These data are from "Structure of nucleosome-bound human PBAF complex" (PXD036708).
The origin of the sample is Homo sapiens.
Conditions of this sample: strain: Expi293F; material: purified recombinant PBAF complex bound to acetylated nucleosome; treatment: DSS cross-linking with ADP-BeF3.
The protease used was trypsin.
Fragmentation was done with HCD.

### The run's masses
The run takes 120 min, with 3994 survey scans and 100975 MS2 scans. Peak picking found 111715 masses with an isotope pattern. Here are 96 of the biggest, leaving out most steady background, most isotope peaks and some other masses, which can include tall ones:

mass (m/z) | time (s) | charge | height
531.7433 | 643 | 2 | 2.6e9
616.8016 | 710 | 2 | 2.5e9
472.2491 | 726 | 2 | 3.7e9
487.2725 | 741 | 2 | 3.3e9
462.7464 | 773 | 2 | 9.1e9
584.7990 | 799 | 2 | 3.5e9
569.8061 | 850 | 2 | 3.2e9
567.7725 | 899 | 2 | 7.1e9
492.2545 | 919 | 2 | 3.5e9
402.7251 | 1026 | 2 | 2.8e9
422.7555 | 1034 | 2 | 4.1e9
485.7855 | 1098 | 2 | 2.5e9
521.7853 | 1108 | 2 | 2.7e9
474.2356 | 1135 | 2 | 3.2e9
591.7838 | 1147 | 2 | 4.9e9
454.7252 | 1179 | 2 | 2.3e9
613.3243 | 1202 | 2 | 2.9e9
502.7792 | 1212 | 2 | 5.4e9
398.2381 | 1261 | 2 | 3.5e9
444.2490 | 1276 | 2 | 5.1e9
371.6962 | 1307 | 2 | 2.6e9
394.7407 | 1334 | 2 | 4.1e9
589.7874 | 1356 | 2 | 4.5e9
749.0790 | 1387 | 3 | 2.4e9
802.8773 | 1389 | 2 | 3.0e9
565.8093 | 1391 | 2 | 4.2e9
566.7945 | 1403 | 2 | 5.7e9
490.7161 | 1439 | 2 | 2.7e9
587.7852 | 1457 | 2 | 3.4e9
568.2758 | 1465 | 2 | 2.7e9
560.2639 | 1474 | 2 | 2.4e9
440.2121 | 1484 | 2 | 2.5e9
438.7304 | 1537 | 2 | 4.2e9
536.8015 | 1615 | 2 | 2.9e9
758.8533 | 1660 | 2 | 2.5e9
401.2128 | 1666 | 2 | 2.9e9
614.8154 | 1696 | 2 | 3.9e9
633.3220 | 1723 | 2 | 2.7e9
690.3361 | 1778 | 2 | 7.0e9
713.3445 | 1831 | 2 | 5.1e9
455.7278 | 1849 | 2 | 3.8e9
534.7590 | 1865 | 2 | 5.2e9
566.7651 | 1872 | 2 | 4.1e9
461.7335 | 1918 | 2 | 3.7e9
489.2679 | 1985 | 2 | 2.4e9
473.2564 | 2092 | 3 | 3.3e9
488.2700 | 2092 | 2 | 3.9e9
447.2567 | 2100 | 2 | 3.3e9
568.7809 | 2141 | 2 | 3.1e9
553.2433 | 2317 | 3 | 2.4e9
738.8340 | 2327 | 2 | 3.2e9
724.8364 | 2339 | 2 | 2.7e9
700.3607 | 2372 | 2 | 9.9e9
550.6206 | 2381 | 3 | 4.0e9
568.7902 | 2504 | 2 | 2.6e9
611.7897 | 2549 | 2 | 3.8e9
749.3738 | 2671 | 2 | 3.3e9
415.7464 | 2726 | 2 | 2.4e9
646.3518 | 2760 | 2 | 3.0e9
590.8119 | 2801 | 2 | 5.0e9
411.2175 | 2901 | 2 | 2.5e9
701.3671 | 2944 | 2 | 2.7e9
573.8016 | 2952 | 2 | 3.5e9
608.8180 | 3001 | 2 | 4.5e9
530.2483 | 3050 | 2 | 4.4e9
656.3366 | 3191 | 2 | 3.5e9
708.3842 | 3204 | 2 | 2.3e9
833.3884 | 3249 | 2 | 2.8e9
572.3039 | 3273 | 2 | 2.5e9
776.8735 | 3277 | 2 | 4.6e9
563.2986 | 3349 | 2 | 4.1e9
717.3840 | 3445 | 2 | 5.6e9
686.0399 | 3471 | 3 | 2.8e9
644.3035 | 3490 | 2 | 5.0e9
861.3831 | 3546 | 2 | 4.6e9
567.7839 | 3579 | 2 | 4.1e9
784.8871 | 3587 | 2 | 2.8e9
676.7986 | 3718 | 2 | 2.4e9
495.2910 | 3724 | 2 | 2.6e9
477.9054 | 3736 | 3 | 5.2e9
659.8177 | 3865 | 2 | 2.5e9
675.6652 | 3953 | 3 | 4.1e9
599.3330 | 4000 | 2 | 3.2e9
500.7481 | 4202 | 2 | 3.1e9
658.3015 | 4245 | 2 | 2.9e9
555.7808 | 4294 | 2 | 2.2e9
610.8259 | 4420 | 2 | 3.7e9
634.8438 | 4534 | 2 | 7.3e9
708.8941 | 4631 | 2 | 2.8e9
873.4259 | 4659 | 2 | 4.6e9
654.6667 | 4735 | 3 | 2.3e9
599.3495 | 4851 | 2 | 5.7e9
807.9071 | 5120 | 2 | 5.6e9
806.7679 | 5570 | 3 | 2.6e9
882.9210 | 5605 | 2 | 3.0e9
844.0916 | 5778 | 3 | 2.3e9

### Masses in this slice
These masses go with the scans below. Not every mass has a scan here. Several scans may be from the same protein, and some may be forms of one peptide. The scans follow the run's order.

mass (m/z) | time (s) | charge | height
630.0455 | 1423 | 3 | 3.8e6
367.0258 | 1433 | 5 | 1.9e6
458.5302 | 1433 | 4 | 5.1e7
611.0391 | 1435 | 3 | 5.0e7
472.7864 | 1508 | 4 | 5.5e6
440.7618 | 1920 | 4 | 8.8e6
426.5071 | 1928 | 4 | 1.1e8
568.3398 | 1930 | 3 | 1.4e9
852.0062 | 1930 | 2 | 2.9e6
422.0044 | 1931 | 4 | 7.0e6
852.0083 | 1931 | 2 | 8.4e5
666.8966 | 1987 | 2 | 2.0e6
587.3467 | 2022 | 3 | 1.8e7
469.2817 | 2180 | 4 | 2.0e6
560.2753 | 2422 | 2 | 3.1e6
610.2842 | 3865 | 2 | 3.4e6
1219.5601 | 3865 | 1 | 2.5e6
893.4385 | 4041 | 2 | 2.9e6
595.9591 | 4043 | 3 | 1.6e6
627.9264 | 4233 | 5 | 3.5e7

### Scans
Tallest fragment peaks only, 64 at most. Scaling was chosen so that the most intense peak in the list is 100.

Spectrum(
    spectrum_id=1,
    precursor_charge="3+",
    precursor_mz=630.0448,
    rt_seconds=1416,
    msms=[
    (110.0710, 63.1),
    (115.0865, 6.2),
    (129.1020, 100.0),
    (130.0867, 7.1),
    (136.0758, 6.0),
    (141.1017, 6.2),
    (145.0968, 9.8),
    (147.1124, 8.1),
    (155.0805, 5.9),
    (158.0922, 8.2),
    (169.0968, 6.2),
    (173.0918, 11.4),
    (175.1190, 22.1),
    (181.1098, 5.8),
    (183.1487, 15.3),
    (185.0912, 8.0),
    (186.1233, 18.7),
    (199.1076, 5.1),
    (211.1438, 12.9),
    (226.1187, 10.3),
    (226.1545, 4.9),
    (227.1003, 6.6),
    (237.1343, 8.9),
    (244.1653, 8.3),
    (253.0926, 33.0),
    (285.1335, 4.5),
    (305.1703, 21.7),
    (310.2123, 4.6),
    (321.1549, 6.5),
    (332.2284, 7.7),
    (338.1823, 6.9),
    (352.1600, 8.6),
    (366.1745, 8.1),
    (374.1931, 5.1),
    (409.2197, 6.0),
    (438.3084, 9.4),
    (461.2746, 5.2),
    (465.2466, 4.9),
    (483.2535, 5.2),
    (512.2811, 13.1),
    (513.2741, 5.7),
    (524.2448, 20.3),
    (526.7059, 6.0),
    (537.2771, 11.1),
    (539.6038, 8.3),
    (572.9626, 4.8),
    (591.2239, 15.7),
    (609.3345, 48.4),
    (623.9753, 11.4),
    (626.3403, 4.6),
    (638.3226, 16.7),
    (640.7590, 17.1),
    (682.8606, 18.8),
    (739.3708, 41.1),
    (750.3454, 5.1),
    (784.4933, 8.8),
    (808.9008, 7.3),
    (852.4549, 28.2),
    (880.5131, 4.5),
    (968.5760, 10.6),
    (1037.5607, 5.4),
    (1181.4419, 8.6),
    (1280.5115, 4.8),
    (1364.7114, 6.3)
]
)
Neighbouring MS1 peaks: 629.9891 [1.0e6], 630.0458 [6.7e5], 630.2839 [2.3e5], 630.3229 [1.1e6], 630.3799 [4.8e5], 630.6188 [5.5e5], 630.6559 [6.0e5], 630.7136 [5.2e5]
Identified fragments: 147.1124 [y1 +K], 332.2284 [y2 +K(+57.02)], 461.2746 [y3 +E], 784.4933 [y6 +PLL], 968.5760 [y8 +PS], 880.5131 [y15++], 226.1545 [b2 +KP], 438.3084 [b4 +IV], 129.1020 [y1-H2O], 130.0867 [y1-NH3], 211.1438 [b4-NH3++]
Suggested sequence: KPIVPQKEPSPLLEK(+57.02)K (toss-up)

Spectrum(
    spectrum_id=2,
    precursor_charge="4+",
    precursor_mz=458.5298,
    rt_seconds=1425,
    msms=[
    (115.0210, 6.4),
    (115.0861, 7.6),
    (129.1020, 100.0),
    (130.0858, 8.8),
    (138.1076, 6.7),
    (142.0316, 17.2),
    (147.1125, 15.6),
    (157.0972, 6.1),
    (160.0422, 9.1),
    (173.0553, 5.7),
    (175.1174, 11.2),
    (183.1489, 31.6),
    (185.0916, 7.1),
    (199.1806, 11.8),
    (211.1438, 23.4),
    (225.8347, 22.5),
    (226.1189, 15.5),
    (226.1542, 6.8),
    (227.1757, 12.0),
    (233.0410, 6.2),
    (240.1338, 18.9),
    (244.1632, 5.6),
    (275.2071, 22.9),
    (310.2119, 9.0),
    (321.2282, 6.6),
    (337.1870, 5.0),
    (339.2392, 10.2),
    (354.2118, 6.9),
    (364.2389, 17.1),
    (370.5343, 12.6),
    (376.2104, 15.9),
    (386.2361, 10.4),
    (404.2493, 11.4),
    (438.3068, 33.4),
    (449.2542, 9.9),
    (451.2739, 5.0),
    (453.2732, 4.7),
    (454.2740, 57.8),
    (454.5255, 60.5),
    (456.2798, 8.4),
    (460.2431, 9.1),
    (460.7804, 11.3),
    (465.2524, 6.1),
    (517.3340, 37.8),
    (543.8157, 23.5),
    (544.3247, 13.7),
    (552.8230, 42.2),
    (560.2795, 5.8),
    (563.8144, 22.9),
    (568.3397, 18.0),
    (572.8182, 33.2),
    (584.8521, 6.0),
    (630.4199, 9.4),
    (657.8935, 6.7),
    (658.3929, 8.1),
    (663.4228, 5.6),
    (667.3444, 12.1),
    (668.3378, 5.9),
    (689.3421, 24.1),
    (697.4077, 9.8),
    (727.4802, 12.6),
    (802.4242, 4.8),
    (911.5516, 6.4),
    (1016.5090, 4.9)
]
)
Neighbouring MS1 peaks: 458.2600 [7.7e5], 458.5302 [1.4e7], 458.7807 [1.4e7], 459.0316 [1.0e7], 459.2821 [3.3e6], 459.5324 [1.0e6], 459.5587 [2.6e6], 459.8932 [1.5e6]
Identified fragments: 147.1125 [y1 +K], 275.2071 [y2 +K], 138.1076 [y2++], 404.2493 [y3 +E], 517.3340 [y4 +L], 630.4199 [y5 +L], 727.4802 [y6 +P], 364.2389 [y6++], 911.5516 [y8 +PS], 456.2798 [y8++], 584.8521 [y10++ +KE], 697.4077 [y12++ +PQ], 568.3397 [y15+++ +PIV], 226.1542 [b2 +KP], 339.2392 [b3 +I], 438.3068 [b4 +V], 663.4228 [b6 +PQ], 460.7804 [b8++ +KE], 552.8230 [b10++ +PS], 657.8935 [b12++ +PL], 129.1020 [y1-H2O], 130.0858 [y1-NH3], 386.2361 [y3-H2O], 321.2282 [b3-H2O], 211.1438 [b4-NH3++], 543.8157 [b10-H2O++], 454.2740 [prec-NH3++++], 157.0972 [int. PS-CO], 185.0916 [int. PS], 199.1806 [int. LL-CO], 226.1189 [int. PQ], 227.1757 [int. LL], 310.2119 [int. PIV], 354.2118 [int. PQK], 453.2732 [int. PLLE], 667.3444 [int. PQKEPS], 454.5255 [prec-NH3++++ 13C], 658.3929 [b12++ 13C]
Suggested sequence: KPIVPQKEPSPLLEKK (near certain)

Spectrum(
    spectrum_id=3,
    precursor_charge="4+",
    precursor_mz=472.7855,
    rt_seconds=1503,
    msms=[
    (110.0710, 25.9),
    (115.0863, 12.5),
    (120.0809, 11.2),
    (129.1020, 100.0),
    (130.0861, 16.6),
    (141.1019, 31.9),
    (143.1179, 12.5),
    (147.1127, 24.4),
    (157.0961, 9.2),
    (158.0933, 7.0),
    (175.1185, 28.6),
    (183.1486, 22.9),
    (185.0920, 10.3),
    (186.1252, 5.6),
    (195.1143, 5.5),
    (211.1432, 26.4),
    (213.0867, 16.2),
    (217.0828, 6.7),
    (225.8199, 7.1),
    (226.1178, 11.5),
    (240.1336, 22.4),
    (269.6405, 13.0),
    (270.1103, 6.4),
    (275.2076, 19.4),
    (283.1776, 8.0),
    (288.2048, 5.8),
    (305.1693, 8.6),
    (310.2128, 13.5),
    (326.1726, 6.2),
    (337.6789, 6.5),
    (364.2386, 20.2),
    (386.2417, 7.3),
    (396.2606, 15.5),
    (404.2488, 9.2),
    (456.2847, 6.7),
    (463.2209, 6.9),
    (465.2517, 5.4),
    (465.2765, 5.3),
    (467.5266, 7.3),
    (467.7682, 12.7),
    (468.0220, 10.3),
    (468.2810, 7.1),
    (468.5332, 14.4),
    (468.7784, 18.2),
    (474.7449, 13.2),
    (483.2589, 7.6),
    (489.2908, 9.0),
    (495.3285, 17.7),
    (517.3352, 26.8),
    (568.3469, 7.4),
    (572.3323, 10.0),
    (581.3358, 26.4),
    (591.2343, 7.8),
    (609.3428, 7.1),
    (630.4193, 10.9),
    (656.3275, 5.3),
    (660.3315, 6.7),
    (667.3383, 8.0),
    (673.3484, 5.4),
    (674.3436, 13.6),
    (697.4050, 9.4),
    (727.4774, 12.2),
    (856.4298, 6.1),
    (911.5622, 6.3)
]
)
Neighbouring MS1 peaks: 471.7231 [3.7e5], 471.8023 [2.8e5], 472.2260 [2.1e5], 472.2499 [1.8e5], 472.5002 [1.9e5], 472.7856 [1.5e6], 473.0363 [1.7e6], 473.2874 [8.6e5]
Identified fragments: 147.1127 [y1 +K], 275.2076 [y2 +K], 404.2488 [y3 +E], 517.3352 [y4 +L], 630.4193 [y5 +L], 727.4774 [y6 +P], 364.2386 [y6++], 911.5622 [y8 +PS], 456.2847 [y8++], 697.4050 [y12++], 465.2765 [y12+++], 568.3469 [y15+++ +PIV], 283.1776 [b2 +K(+57.02)P], 396.2606 [b3 +I], 495.3285 [b4 +V], 489.2908 [b8++], 581.3358 [b10++ +PS], 129.1020 [y1-H2O], 130.0861 [y1-NH3], 386.2417 [y3-H2O], 572.3323 [b10-H2O++], 468.2810 [prec-H2O++++], 468.5332 [prec-NH3++++], 310.2128 [int. PIV], 483.2589 [int. PQKE], 667.3383 [int. PQKEPS]
Suggested sequence: K(+57.02)PIVPQKEPSPLLEKK (toss-up) / (+57.02)-KPIVPQKEPSPLLEKK (toss-up)
The doubt is over which residue is modified.

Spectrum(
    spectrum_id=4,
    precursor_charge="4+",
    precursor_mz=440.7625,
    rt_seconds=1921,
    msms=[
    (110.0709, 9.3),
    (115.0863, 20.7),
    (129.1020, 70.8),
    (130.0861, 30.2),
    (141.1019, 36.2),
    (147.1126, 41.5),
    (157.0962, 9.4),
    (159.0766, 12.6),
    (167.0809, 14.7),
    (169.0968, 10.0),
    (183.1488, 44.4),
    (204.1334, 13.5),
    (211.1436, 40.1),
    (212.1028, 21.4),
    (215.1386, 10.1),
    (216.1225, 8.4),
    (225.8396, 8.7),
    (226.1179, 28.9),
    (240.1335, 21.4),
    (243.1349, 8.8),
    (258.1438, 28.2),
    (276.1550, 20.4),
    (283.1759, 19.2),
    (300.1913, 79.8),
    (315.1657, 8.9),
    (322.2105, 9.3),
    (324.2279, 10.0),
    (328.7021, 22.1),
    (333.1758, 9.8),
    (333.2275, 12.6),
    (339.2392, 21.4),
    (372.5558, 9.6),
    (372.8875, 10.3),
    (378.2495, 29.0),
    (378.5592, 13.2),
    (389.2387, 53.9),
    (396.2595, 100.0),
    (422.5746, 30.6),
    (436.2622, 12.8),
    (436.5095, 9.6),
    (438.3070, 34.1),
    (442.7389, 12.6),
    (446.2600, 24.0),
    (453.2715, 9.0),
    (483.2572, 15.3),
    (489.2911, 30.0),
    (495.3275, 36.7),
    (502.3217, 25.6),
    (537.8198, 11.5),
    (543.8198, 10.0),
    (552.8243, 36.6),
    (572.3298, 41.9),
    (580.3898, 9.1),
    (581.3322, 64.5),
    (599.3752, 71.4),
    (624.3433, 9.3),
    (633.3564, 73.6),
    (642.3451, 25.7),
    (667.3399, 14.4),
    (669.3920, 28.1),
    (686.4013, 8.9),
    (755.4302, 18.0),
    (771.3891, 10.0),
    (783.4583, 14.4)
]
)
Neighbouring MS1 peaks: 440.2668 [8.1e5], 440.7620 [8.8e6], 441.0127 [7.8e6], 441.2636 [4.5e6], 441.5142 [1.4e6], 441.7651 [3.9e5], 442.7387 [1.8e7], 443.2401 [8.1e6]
Identified fragments: 147.1126 [y1 +K], 276.1550 [y2 +E], 389.2387 [y3 +L], 502.3217 [y4 +L], 599.3752 [y5 +P], 300.1913 [y5++], 686.4013 [y6 +S], 783.4583 [y7 +P], 633.3564 [y11++], 422.5746 [y11+++], 283.1759 [b2 +K(+57.02)P], 396.2595 [b3 +I], 495.3275 [b4 +V], 489.2911 [b8++], 537.8198 [b9++ +P], 581.3322 [b10++ +S], 129.1020 [y1-H2O], 130.0861 [y1-NH3], 258.1438 [y2-H2O], 378.2495 [b3-H2O], 572.3298 [b10-H2O++], 436.2622 [prec-H2O++++], 436.5095 [prec-NH3++++], 183.1488 [int. PI-CO], 211.1436 [int. PI], 215.1386 [int. LE-CO], 226.1179 [int. PQ], 243.1349 [int. LE], 324.2279 [int. PLL], 453.2715 [int. PLLE], 483.2572 [int. PQKE], 667.3399 [int. PQKEPS]
Suggested sequence: K(+57.02)PIVPQKEPSPLLEK (toss-up) / (+57.02)-KPIVPQKEPSPLLEK (long shot)
The doubt is over which residue is modified.

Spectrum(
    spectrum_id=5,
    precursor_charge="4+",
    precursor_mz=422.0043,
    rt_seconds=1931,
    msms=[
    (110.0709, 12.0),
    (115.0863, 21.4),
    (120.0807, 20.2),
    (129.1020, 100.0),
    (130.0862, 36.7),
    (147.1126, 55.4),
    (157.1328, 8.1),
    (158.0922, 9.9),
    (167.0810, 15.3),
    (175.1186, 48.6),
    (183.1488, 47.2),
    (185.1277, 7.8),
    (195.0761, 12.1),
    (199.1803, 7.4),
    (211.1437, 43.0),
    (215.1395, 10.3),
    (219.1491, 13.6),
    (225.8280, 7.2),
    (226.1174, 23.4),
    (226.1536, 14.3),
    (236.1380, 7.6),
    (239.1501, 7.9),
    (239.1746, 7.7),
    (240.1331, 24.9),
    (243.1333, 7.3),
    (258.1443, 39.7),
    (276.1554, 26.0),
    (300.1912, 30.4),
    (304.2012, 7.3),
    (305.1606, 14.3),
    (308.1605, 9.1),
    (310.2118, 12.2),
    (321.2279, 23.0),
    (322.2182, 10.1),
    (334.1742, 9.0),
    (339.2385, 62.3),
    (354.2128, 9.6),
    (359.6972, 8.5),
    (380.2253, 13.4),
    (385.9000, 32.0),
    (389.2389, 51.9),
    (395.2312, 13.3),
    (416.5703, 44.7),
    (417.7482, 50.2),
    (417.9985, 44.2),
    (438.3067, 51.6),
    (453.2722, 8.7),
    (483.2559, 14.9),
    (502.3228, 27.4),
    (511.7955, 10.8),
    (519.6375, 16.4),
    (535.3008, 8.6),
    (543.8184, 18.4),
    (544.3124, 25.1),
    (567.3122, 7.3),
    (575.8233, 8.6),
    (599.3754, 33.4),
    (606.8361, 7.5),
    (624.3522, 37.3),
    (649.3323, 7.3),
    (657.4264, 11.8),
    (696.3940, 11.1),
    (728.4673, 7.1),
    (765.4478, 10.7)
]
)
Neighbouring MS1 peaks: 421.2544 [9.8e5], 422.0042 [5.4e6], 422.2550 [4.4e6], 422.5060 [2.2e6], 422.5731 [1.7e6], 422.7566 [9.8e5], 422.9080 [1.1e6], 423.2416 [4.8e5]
Compared with scan 2, this peptide measures about 146.10 Da lighter. Shared peaks include that scan's b2, b3, b4 and y1. Shifted by that mass, divided by the ion's charge: that scan's y8 to 765.4478 (y7 here), y10++ to 511.7955 (y9++ here), y12++ to 624.3522 (y11++ here), y15+++ to 519.6375 (y14+++ here).
Identified fragments: 147.1126 [y1 +K], 276.1554 [y2 +E], 389.2389 [y3 +L], 502.3228 [y4 +L], 599.3754 [y5 +P], 300.1912 [y5++], 765.4478 [y7 +PS(-18.01)], 511.7955 [y9++ +KE], 575.8233 [y10++ +Q], 624.3522 [y11++ +P], 416.5703 [y11+++], 519.6375 [y14+++ +PIV], 226.1536 [b2 +KP], 339.2385 [b3 +I], 438.3067 [b4 +V], 543.8184 [b10++], 395.2312 [b11+++ +P], 129.1020 [y1-H2O], 130.0862 [y1-NH3], 258.1443 [y2-H2O], 567.3122 [y10-NH3++], 321.2279 [b3-H2O], 211.1437 [b4-NH3++], 535.3008 [b10-NH3++], 417.7482 [prec-NH3++++], 167.0810 [int. PS(-18.01)], 215.1395 [int. LE-CO], 226.1174 [int. PQ], 243.1333 [int. LE], 310.2118 [int. PIV], 354.2128 [int. PQK], 453.2722 [int. PLLE], 483.2559 [int. PQKE], 649.3323 [int. PQKEPS(-18.01)], 417.9985 [prec-NH3++++ 13C]
Suggested sequence: KPIVPQKEPS(-18.01)PLLEK (likely) / KPIVPQKE(-18.01)PSPLLEK (long shot)
The doubt is over which residue is modified.

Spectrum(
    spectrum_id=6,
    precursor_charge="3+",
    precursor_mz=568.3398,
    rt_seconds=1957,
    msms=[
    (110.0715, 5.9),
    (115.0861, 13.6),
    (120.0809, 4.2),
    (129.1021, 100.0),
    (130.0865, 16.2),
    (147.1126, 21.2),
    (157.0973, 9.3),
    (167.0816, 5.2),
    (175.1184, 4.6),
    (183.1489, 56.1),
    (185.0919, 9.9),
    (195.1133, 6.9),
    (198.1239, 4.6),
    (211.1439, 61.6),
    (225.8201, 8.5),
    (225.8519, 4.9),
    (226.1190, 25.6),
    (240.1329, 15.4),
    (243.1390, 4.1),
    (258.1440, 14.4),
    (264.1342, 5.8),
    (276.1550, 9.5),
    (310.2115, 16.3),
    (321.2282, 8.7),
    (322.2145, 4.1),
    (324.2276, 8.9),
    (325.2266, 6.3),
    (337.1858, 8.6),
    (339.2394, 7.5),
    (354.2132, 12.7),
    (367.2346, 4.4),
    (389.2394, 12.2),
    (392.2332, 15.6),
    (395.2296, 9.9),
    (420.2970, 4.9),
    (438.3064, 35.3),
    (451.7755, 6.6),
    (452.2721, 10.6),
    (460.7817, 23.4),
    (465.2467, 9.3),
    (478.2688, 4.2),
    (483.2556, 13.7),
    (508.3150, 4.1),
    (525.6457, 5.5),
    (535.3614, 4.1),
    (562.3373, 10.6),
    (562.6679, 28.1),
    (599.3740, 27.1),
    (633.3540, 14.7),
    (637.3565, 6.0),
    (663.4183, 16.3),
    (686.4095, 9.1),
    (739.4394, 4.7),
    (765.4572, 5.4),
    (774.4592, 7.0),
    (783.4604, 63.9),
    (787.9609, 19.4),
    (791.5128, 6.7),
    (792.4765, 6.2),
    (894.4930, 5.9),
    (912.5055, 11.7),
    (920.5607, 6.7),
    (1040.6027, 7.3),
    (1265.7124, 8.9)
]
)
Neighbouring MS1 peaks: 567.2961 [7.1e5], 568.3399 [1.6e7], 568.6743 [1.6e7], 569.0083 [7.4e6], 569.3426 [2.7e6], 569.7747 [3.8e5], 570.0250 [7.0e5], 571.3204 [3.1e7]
Against scan 2, this peptide measures about 128.09 Da lighter. The peaks in common include scan 2's b3, b4, b6, b8++ and y1. Moved by the same mass, divided by the ion's charge: scan 2's y3 to 276.1550 (y2 here), y4 to 389.2394 (y3 here), y6 to 599.3740 (y5 here), y8 to 783.4604 (y7 here), y8++ to 392.2332 (y7++ here).
Identified fragments: 147.1126 [y1 +K], 276.1550 [y2 +E], 389.2394 [y3 +L], 599.3740 [y5 +PL], 686.4095 [y6 +S], 783.4604 [y7 +P], 392.2332 [y7++], 912.5055 [y8 +E], 1040.6027 [y9 +K], 1265.7124 [y11 +PQ], 633.3540 [y11++], 739.4394 [y13++ +IV], 787.9609 [y14++ +P], 525.6457 [y14+++], 339.2394 [b3 +KPI], 438.3064 [b4 +V], 535.3614 [b5 +P], 663.4183 [b6 +Q], 791.5128 [b7 +K], 920.5607 [b8 +E], 460.7817 [b8++], 129.1021 [y1-H2O], 130.0865 [y1-NH3], 258.1440 [y2-H2O], 765.4572 [y7-H2O], 894.4930 [y8-H2O], 321.2282 [b3-H2O], 322.2145 [b3-NH3], 420.2970 [b4-H2O], 211.1439 [b4-NH3++], 451.7755 [b8-H2O++], 452.2721 [b8-NH3++], 562.3373 [prec-H2O+++], 562.6679 [prec-NH3+++], 157.0973 [int. PS-CO], 167.0816 [int. PS-H2O], 185.0919 [int. PS], 198.1239 [int. PQ-CO], 226.1190 [int. PQ], 310.2115 [int. PIV], 324.2276 [int. PLL], 354.2132 [int. PQK], 395.2296 [int. PSPL], 483.2556 [int. PQKE], 508.3150 [int. PSPLL], 637.3565 [int. PSPLLE]
Suggested sequence: KPIVPQKEPSPLLEK (near certain)

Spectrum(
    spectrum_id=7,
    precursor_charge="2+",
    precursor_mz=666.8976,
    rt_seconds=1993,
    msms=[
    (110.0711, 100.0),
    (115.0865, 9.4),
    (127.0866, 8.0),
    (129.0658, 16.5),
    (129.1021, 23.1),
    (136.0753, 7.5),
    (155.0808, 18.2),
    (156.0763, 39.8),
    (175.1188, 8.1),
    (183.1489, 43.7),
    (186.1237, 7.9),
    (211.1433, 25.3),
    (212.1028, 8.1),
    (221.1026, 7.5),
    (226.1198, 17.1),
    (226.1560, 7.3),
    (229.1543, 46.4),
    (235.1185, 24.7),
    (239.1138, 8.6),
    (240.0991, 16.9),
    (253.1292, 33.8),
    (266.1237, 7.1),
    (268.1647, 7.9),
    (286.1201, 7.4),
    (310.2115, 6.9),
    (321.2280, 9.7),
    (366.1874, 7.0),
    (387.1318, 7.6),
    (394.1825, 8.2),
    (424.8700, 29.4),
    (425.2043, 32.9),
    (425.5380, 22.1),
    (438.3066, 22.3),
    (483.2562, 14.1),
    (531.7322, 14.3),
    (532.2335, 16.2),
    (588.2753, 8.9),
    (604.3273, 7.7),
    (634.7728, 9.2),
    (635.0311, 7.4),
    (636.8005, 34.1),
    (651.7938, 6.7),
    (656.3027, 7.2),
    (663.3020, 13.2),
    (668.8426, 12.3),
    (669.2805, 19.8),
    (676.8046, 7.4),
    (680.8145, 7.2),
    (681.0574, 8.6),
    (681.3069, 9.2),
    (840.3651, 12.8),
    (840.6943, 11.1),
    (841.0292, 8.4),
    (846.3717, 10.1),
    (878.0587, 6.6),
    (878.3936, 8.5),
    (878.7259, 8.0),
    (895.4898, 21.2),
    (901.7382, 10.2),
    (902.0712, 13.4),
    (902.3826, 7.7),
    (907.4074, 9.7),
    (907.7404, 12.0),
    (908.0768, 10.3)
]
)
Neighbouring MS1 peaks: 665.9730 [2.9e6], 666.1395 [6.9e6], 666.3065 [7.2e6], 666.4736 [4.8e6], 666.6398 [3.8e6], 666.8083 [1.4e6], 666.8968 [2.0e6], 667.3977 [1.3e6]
Identified fragments: 229.1543 [y2 +PL], 895.4898 [y8], 226.1560 [b2 +KP], 438.3066 [b4 +IV], 211.1433 [y2-H2O], 321.2280 [b3-H2O]
Suggested sequence: KPIVPQKEPSPL (long shot)

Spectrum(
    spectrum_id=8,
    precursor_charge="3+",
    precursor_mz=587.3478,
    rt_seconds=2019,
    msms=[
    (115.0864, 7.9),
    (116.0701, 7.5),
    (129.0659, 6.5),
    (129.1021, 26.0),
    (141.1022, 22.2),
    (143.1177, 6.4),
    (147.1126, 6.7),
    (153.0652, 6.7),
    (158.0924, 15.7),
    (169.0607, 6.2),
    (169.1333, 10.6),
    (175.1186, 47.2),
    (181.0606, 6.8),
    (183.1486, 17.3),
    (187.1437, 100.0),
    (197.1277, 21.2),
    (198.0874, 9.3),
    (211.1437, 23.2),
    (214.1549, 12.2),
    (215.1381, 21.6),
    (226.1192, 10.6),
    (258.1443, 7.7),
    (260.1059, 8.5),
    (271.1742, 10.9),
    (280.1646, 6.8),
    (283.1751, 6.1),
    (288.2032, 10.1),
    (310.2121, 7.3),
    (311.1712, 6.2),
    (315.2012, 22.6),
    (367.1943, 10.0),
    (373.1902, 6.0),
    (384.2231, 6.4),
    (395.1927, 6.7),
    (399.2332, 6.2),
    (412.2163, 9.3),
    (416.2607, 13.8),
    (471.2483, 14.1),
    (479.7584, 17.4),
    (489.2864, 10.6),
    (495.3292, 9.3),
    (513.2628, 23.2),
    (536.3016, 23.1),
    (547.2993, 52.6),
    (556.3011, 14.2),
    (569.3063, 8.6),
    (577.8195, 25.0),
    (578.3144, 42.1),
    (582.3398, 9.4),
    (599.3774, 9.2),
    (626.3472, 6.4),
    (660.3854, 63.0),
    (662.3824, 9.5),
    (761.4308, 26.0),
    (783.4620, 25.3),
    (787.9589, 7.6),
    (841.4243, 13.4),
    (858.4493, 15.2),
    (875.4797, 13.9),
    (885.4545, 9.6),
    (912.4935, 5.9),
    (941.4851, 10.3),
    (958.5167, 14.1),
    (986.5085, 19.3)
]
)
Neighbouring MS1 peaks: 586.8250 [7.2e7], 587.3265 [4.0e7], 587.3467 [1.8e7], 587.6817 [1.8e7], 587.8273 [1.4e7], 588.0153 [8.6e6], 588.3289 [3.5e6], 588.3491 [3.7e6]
Identified fragments: 147.1126 [y1 +K], 599.3774 [y5], 783.4620 [y7 +PS], 912.4935 [y8 +E], 787.9589 [y14++], 283.1751 [b2 +K(+57.02)P], 495.3292 [b4 +IV], 489.2864 [b8++], 129.1021 [y1-H2O], 258.1443 [y2-H2O], 582.3398 [y5-NH3], 416.2607 [b7-NH3++]
Suggested sequence: K(+57.02)PIVPQKEPSPLLEK (long shot)

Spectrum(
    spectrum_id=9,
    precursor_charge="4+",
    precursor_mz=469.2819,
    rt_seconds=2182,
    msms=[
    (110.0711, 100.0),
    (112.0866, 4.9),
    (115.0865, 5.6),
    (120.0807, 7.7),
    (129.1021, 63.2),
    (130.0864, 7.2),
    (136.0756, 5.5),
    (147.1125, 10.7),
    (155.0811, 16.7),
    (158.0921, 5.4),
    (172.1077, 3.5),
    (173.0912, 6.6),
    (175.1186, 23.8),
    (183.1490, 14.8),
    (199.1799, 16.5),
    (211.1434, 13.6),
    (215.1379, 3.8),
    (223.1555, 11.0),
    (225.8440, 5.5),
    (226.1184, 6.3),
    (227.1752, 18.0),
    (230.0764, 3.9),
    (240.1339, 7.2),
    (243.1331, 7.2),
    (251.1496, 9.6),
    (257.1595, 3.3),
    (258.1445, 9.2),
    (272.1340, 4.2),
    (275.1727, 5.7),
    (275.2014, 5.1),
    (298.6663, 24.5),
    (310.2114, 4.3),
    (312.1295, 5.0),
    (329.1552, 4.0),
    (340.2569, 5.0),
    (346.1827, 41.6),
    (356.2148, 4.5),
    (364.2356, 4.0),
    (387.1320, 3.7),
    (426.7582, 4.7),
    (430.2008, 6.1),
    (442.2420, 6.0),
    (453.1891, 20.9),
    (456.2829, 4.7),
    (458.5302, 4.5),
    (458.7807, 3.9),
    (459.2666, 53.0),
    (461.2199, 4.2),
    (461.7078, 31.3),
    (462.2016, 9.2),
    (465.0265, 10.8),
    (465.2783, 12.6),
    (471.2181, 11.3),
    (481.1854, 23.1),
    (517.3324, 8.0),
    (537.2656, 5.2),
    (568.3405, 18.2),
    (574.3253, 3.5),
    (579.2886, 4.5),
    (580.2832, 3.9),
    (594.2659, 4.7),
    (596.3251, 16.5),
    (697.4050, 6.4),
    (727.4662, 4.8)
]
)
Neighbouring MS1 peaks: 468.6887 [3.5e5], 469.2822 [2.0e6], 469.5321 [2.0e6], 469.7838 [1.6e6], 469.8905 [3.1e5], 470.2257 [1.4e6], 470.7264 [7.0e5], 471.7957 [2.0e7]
Identified fragments: 147.1125 [y1 +K], 517.3324 [y4 +LEK], 727.4662 [y6 +PL], 364.2356 [y6++], 456.2829 [y8++ +PS], 697.4050 [y12++], 465.2783 [y12+++], 568.3405 [y15+++ +PIV], 574.3253 [b10++], 129.1021 [y1-H2O], 130.0864 [y1-NH3], 251.1496 [b2-H2O], 465.0265 [prec-NH3++++]
Suggested sequence: K(+43.01)PIVPQKEPSPLLEKK (long shot) / (+43.01)-KPIVPQKEPSPLLEKK (long shot)
The doubt is over which residue is modified.

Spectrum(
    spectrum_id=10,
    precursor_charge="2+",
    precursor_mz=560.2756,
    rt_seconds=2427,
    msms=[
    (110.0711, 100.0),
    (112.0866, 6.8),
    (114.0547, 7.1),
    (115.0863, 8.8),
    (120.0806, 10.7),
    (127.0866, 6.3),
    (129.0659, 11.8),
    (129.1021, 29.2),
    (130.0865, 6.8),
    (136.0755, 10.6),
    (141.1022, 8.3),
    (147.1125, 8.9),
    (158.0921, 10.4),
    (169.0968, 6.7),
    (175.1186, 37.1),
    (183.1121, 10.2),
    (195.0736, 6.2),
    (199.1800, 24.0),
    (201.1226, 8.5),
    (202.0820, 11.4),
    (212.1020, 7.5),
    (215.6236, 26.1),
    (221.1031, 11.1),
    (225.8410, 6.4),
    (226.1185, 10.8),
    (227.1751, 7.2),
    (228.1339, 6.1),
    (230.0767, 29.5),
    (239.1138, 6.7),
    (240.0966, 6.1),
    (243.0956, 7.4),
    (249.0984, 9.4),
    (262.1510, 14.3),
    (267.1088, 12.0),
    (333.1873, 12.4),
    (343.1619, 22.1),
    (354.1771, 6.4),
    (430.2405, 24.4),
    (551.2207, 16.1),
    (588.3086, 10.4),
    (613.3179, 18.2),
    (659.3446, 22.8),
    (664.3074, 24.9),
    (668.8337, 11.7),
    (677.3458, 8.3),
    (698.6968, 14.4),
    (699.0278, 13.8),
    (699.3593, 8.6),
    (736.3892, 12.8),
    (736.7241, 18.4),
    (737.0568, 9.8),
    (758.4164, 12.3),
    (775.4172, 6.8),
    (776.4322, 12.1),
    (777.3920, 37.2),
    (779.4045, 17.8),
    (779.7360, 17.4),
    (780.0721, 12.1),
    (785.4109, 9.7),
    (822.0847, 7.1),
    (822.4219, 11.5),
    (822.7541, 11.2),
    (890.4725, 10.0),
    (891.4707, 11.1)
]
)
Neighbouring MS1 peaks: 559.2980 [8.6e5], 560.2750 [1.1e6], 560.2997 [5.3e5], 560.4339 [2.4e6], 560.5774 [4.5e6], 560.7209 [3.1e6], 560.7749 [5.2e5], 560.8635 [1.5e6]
Identified fragments: 175.1186 [y1 +R], 262.1510 [y2 +S], 551.2207 [y4 +C(+57.02)E], 664.3074 [y5 +L], 777.3920 [y6 +L], 890.4725 [y7 +I], 230.0767 [b2 +ND], 343.1619 [b3 +I], 158.0921 [y1-NH3], 267.1088 [y4-H2O++], 202.0820 [a2], 112.0866 [Imm-R-NH3], 891.4707 [y7 13C]
Suggested sequence: NDILLC(+57.02)ESR (near certain)

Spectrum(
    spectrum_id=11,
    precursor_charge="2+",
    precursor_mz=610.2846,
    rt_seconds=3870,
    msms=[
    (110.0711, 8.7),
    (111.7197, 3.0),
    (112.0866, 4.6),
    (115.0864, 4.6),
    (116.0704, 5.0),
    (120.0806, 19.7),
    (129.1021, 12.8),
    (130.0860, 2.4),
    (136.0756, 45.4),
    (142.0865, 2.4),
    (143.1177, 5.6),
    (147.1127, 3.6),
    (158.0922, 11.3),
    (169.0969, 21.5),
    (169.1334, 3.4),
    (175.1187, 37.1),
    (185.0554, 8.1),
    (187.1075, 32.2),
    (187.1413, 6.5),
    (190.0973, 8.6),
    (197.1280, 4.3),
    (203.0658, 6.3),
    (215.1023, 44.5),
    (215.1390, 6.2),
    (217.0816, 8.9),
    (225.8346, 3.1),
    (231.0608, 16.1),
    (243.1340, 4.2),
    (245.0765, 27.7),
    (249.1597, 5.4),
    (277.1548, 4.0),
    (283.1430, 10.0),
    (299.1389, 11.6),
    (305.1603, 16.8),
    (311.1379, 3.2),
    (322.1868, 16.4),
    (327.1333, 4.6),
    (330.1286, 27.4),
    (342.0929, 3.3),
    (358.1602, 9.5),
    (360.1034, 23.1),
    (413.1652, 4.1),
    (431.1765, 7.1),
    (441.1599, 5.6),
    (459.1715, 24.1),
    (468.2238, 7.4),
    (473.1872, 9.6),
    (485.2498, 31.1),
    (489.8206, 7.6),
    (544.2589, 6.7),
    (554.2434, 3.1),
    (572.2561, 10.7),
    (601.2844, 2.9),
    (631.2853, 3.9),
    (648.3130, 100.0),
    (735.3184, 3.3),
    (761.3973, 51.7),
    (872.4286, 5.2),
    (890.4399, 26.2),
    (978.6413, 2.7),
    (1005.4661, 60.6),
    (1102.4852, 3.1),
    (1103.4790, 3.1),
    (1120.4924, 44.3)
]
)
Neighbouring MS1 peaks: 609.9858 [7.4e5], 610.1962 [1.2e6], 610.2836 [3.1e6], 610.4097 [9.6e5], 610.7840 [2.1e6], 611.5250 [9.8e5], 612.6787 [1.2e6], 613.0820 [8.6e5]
Identified fragments: 175.1187 [y1 +R], 322.1868 [y2 +F], 485.2498 [y3 +Y], 648.3130 [y4 +Y], 761.3973 [y5 +I], 890.4399 [y6 +E], 1005.4661 [y7 +D], 1120.4924 [y8 +D], 215.1023 [b2 +VD], 330.1286 [b3 +D], 459.1715 [b4 +E], 572.2561 [b5 +I], 735.3184 [b6 +Y], 158.0922 [y1-NH3], 305.1603 [y2-NH3], 468.2238 [y3-NH3], 631.2853 [y4-NH3], 872.4286 [y6-H2O], 1102.4852 [y8-H2O], 441.1599 [b4-H2O], 554.2434 [b5-H2O], 187.1075 [a2], 431.1765 [a4], 544.2589 [a5], 601.2844 [prec-H2O++], 203.0658 [int. DD-CO], 215.1390 [int. EI-CO], 217.0816 [int. DE-CO], 231.0608 [int. DD], 243.1340 [int. EI], 245.0765 [int. DE], 249.1597 [int. IY-CO], 277.1548 [int. IY], 283.1430 [int. YF-CO], 299.1389 [int. YY-CO], 311.1379 [int. YF], 327.1333 [int. YY], 342.0929 [int. DDE-H2O], 358.1602 [int. DEI], 360.1034 [int. DDE], 473.1872 [int. DDEI], 112.0866 [Imm-R-NH3], 120.0806 [Imm-F], 136.0756 [Imm-Y], 1103.4790 [y8-H2O 13C]
Suggested sequence: VDDEIYYFR (near certain)

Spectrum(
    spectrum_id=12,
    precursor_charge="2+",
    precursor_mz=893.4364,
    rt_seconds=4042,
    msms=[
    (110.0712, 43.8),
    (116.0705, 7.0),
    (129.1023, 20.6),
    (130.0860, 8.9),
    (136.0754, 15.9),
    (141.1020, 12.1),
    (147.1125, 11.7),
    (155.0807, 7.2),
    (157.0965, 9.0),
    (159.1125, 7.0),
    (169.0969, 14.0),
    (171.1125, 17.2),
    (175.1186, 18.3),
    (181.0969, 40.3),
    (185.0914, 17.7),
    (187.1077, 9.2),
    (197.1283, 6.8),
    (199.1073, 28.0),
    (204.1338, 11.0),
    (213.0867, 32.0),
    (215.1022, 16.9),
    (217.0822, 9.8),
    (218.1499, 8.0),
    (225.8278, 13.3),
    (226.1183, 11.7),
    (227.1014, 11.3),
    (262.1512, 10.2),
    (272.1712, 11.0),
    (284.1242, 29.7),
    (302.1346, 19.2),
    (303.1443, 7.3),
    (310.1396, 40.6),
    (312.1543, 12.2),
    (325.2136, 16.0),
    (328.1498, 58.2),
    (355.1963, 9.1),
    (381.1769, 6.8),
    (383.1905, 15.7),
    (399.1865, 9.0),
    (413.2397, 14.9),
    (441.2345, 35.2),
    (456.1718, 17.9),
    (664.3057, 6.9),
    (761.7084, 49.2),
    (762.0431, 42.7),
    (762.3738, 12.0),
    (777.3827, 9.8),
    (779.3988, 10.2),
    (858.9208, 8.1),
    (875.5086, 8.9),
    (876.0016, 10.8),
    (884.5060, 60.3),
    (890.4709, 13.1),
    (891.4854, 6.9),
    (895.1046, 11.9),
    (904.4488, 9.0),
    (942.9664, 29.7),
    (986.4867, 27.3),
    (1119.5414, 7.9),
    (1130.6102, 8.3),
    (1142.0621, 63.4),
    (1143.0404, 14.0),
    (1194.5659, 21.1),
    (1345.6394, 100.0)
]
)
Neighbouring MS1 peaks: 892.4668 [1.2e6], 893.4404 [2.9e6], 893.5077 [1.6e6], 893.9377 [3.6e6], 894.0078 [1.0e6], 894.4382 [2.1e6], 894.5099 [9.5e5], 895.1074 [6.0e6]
Against scan 10, this peptide measures about 666.32 Da heavier. The peaks in common include scan 10's y1, y2, y5, y6 and y7.
Identified fragments: 175.1186 [y1 +R], 262.1512 [y2 +S], 664.3057 [y5 +LC(+57.02)E], 777.3827 [y6 +L], 890.4709 [y7 +I], 1119.5414 [y9 +ND], 1345.6394 [y11 +PE], 199.1073 [b2 +PT], 328.1498 [b3 +E], 441.2345 [b4 +I], 181.0969 [b2-H2O], 310.1396 [b3-H2O], 171.1125 [a2], 413.2397 [a4], 456.1718 [int. PEND]
Suggested sequence: PTEIPENDILLC(+57.02)ESR (near certain)

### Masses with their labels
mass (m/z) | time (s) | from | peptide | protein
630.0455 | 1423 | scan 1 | KPIVPQKEPSPLLEK(+57.02)K (only a guess) | PBRM1, if the peptide is right
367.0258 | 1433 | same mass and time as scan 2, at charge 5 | KPIVPQKEPSPLLEKK | PBRM1
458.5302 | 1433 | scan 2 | KPIVPQKEPSPLLEKK | PBRM1
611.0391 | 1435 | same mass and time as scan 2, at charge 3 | KPIVPQKEPSPLLEKK | PBRM1
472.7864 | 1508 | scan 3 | K(+57.02)PIVPQKEPSPLLEKK (site uncertain) | PBRM1
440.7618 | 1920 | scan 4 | K(+57.02)PIVPQKEPSPLLEK (only a guess) | PBRM1, if the peptide is right
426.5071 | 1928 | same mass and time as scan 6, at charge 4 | KPIVPQKEPSPLLEK | PBRM1
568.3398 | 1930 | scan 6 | KPIVPQKEPSPLLEK | PBRM1
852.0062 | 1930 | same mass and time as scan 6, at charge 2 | KPIVPQKEPSPLLEK | PBRM1
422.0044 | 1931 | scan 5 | KPIVPQKEPS(-18.01)PLLEK (site uncertain) | PBRM1
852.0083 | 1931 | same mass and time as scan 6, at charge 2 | KPIVPQKEPSPLLEK | PBRM1
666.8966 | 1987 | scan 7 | KPIVPQKEPSPL (only a guess) | PBRM1, if the peptide is right
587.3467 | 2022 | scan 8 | K(+57.02)PIVPQKEPSPLLEK (only a guess) | PBRM1, if the peptide is right
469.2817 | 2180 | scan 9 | K(+43.01)PIVPQKEPSPLLEKK (only a guess) | PBRM1, if the peptide is right
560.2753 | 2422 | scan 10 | NDILLC(+57.02)ESR | PBRM1
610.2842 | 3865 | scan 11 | VDDEIYYFR | PBRM1
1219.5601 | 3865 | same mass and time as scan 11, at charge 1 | VDDEIYYFR | PBRM1
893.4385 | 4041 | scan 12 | PTEIPENDILLC(+57.02)ESR | PBRM1
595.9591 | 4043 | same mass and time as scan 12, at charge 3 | PTEIPENDILLC(+57.02)ESR | PBRM1
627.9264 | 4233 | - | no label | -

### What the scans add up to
- Scans 2, 3, 5, 6, 10, 11 and 12: 5 peptides of Protein polybromo-1 (PBRM1, Q86U86). These scans cover residues 1246-1260 and 1284-1308 of its 1689 residues. Scans 1, 4, 7, 8 and 9 may belong here too.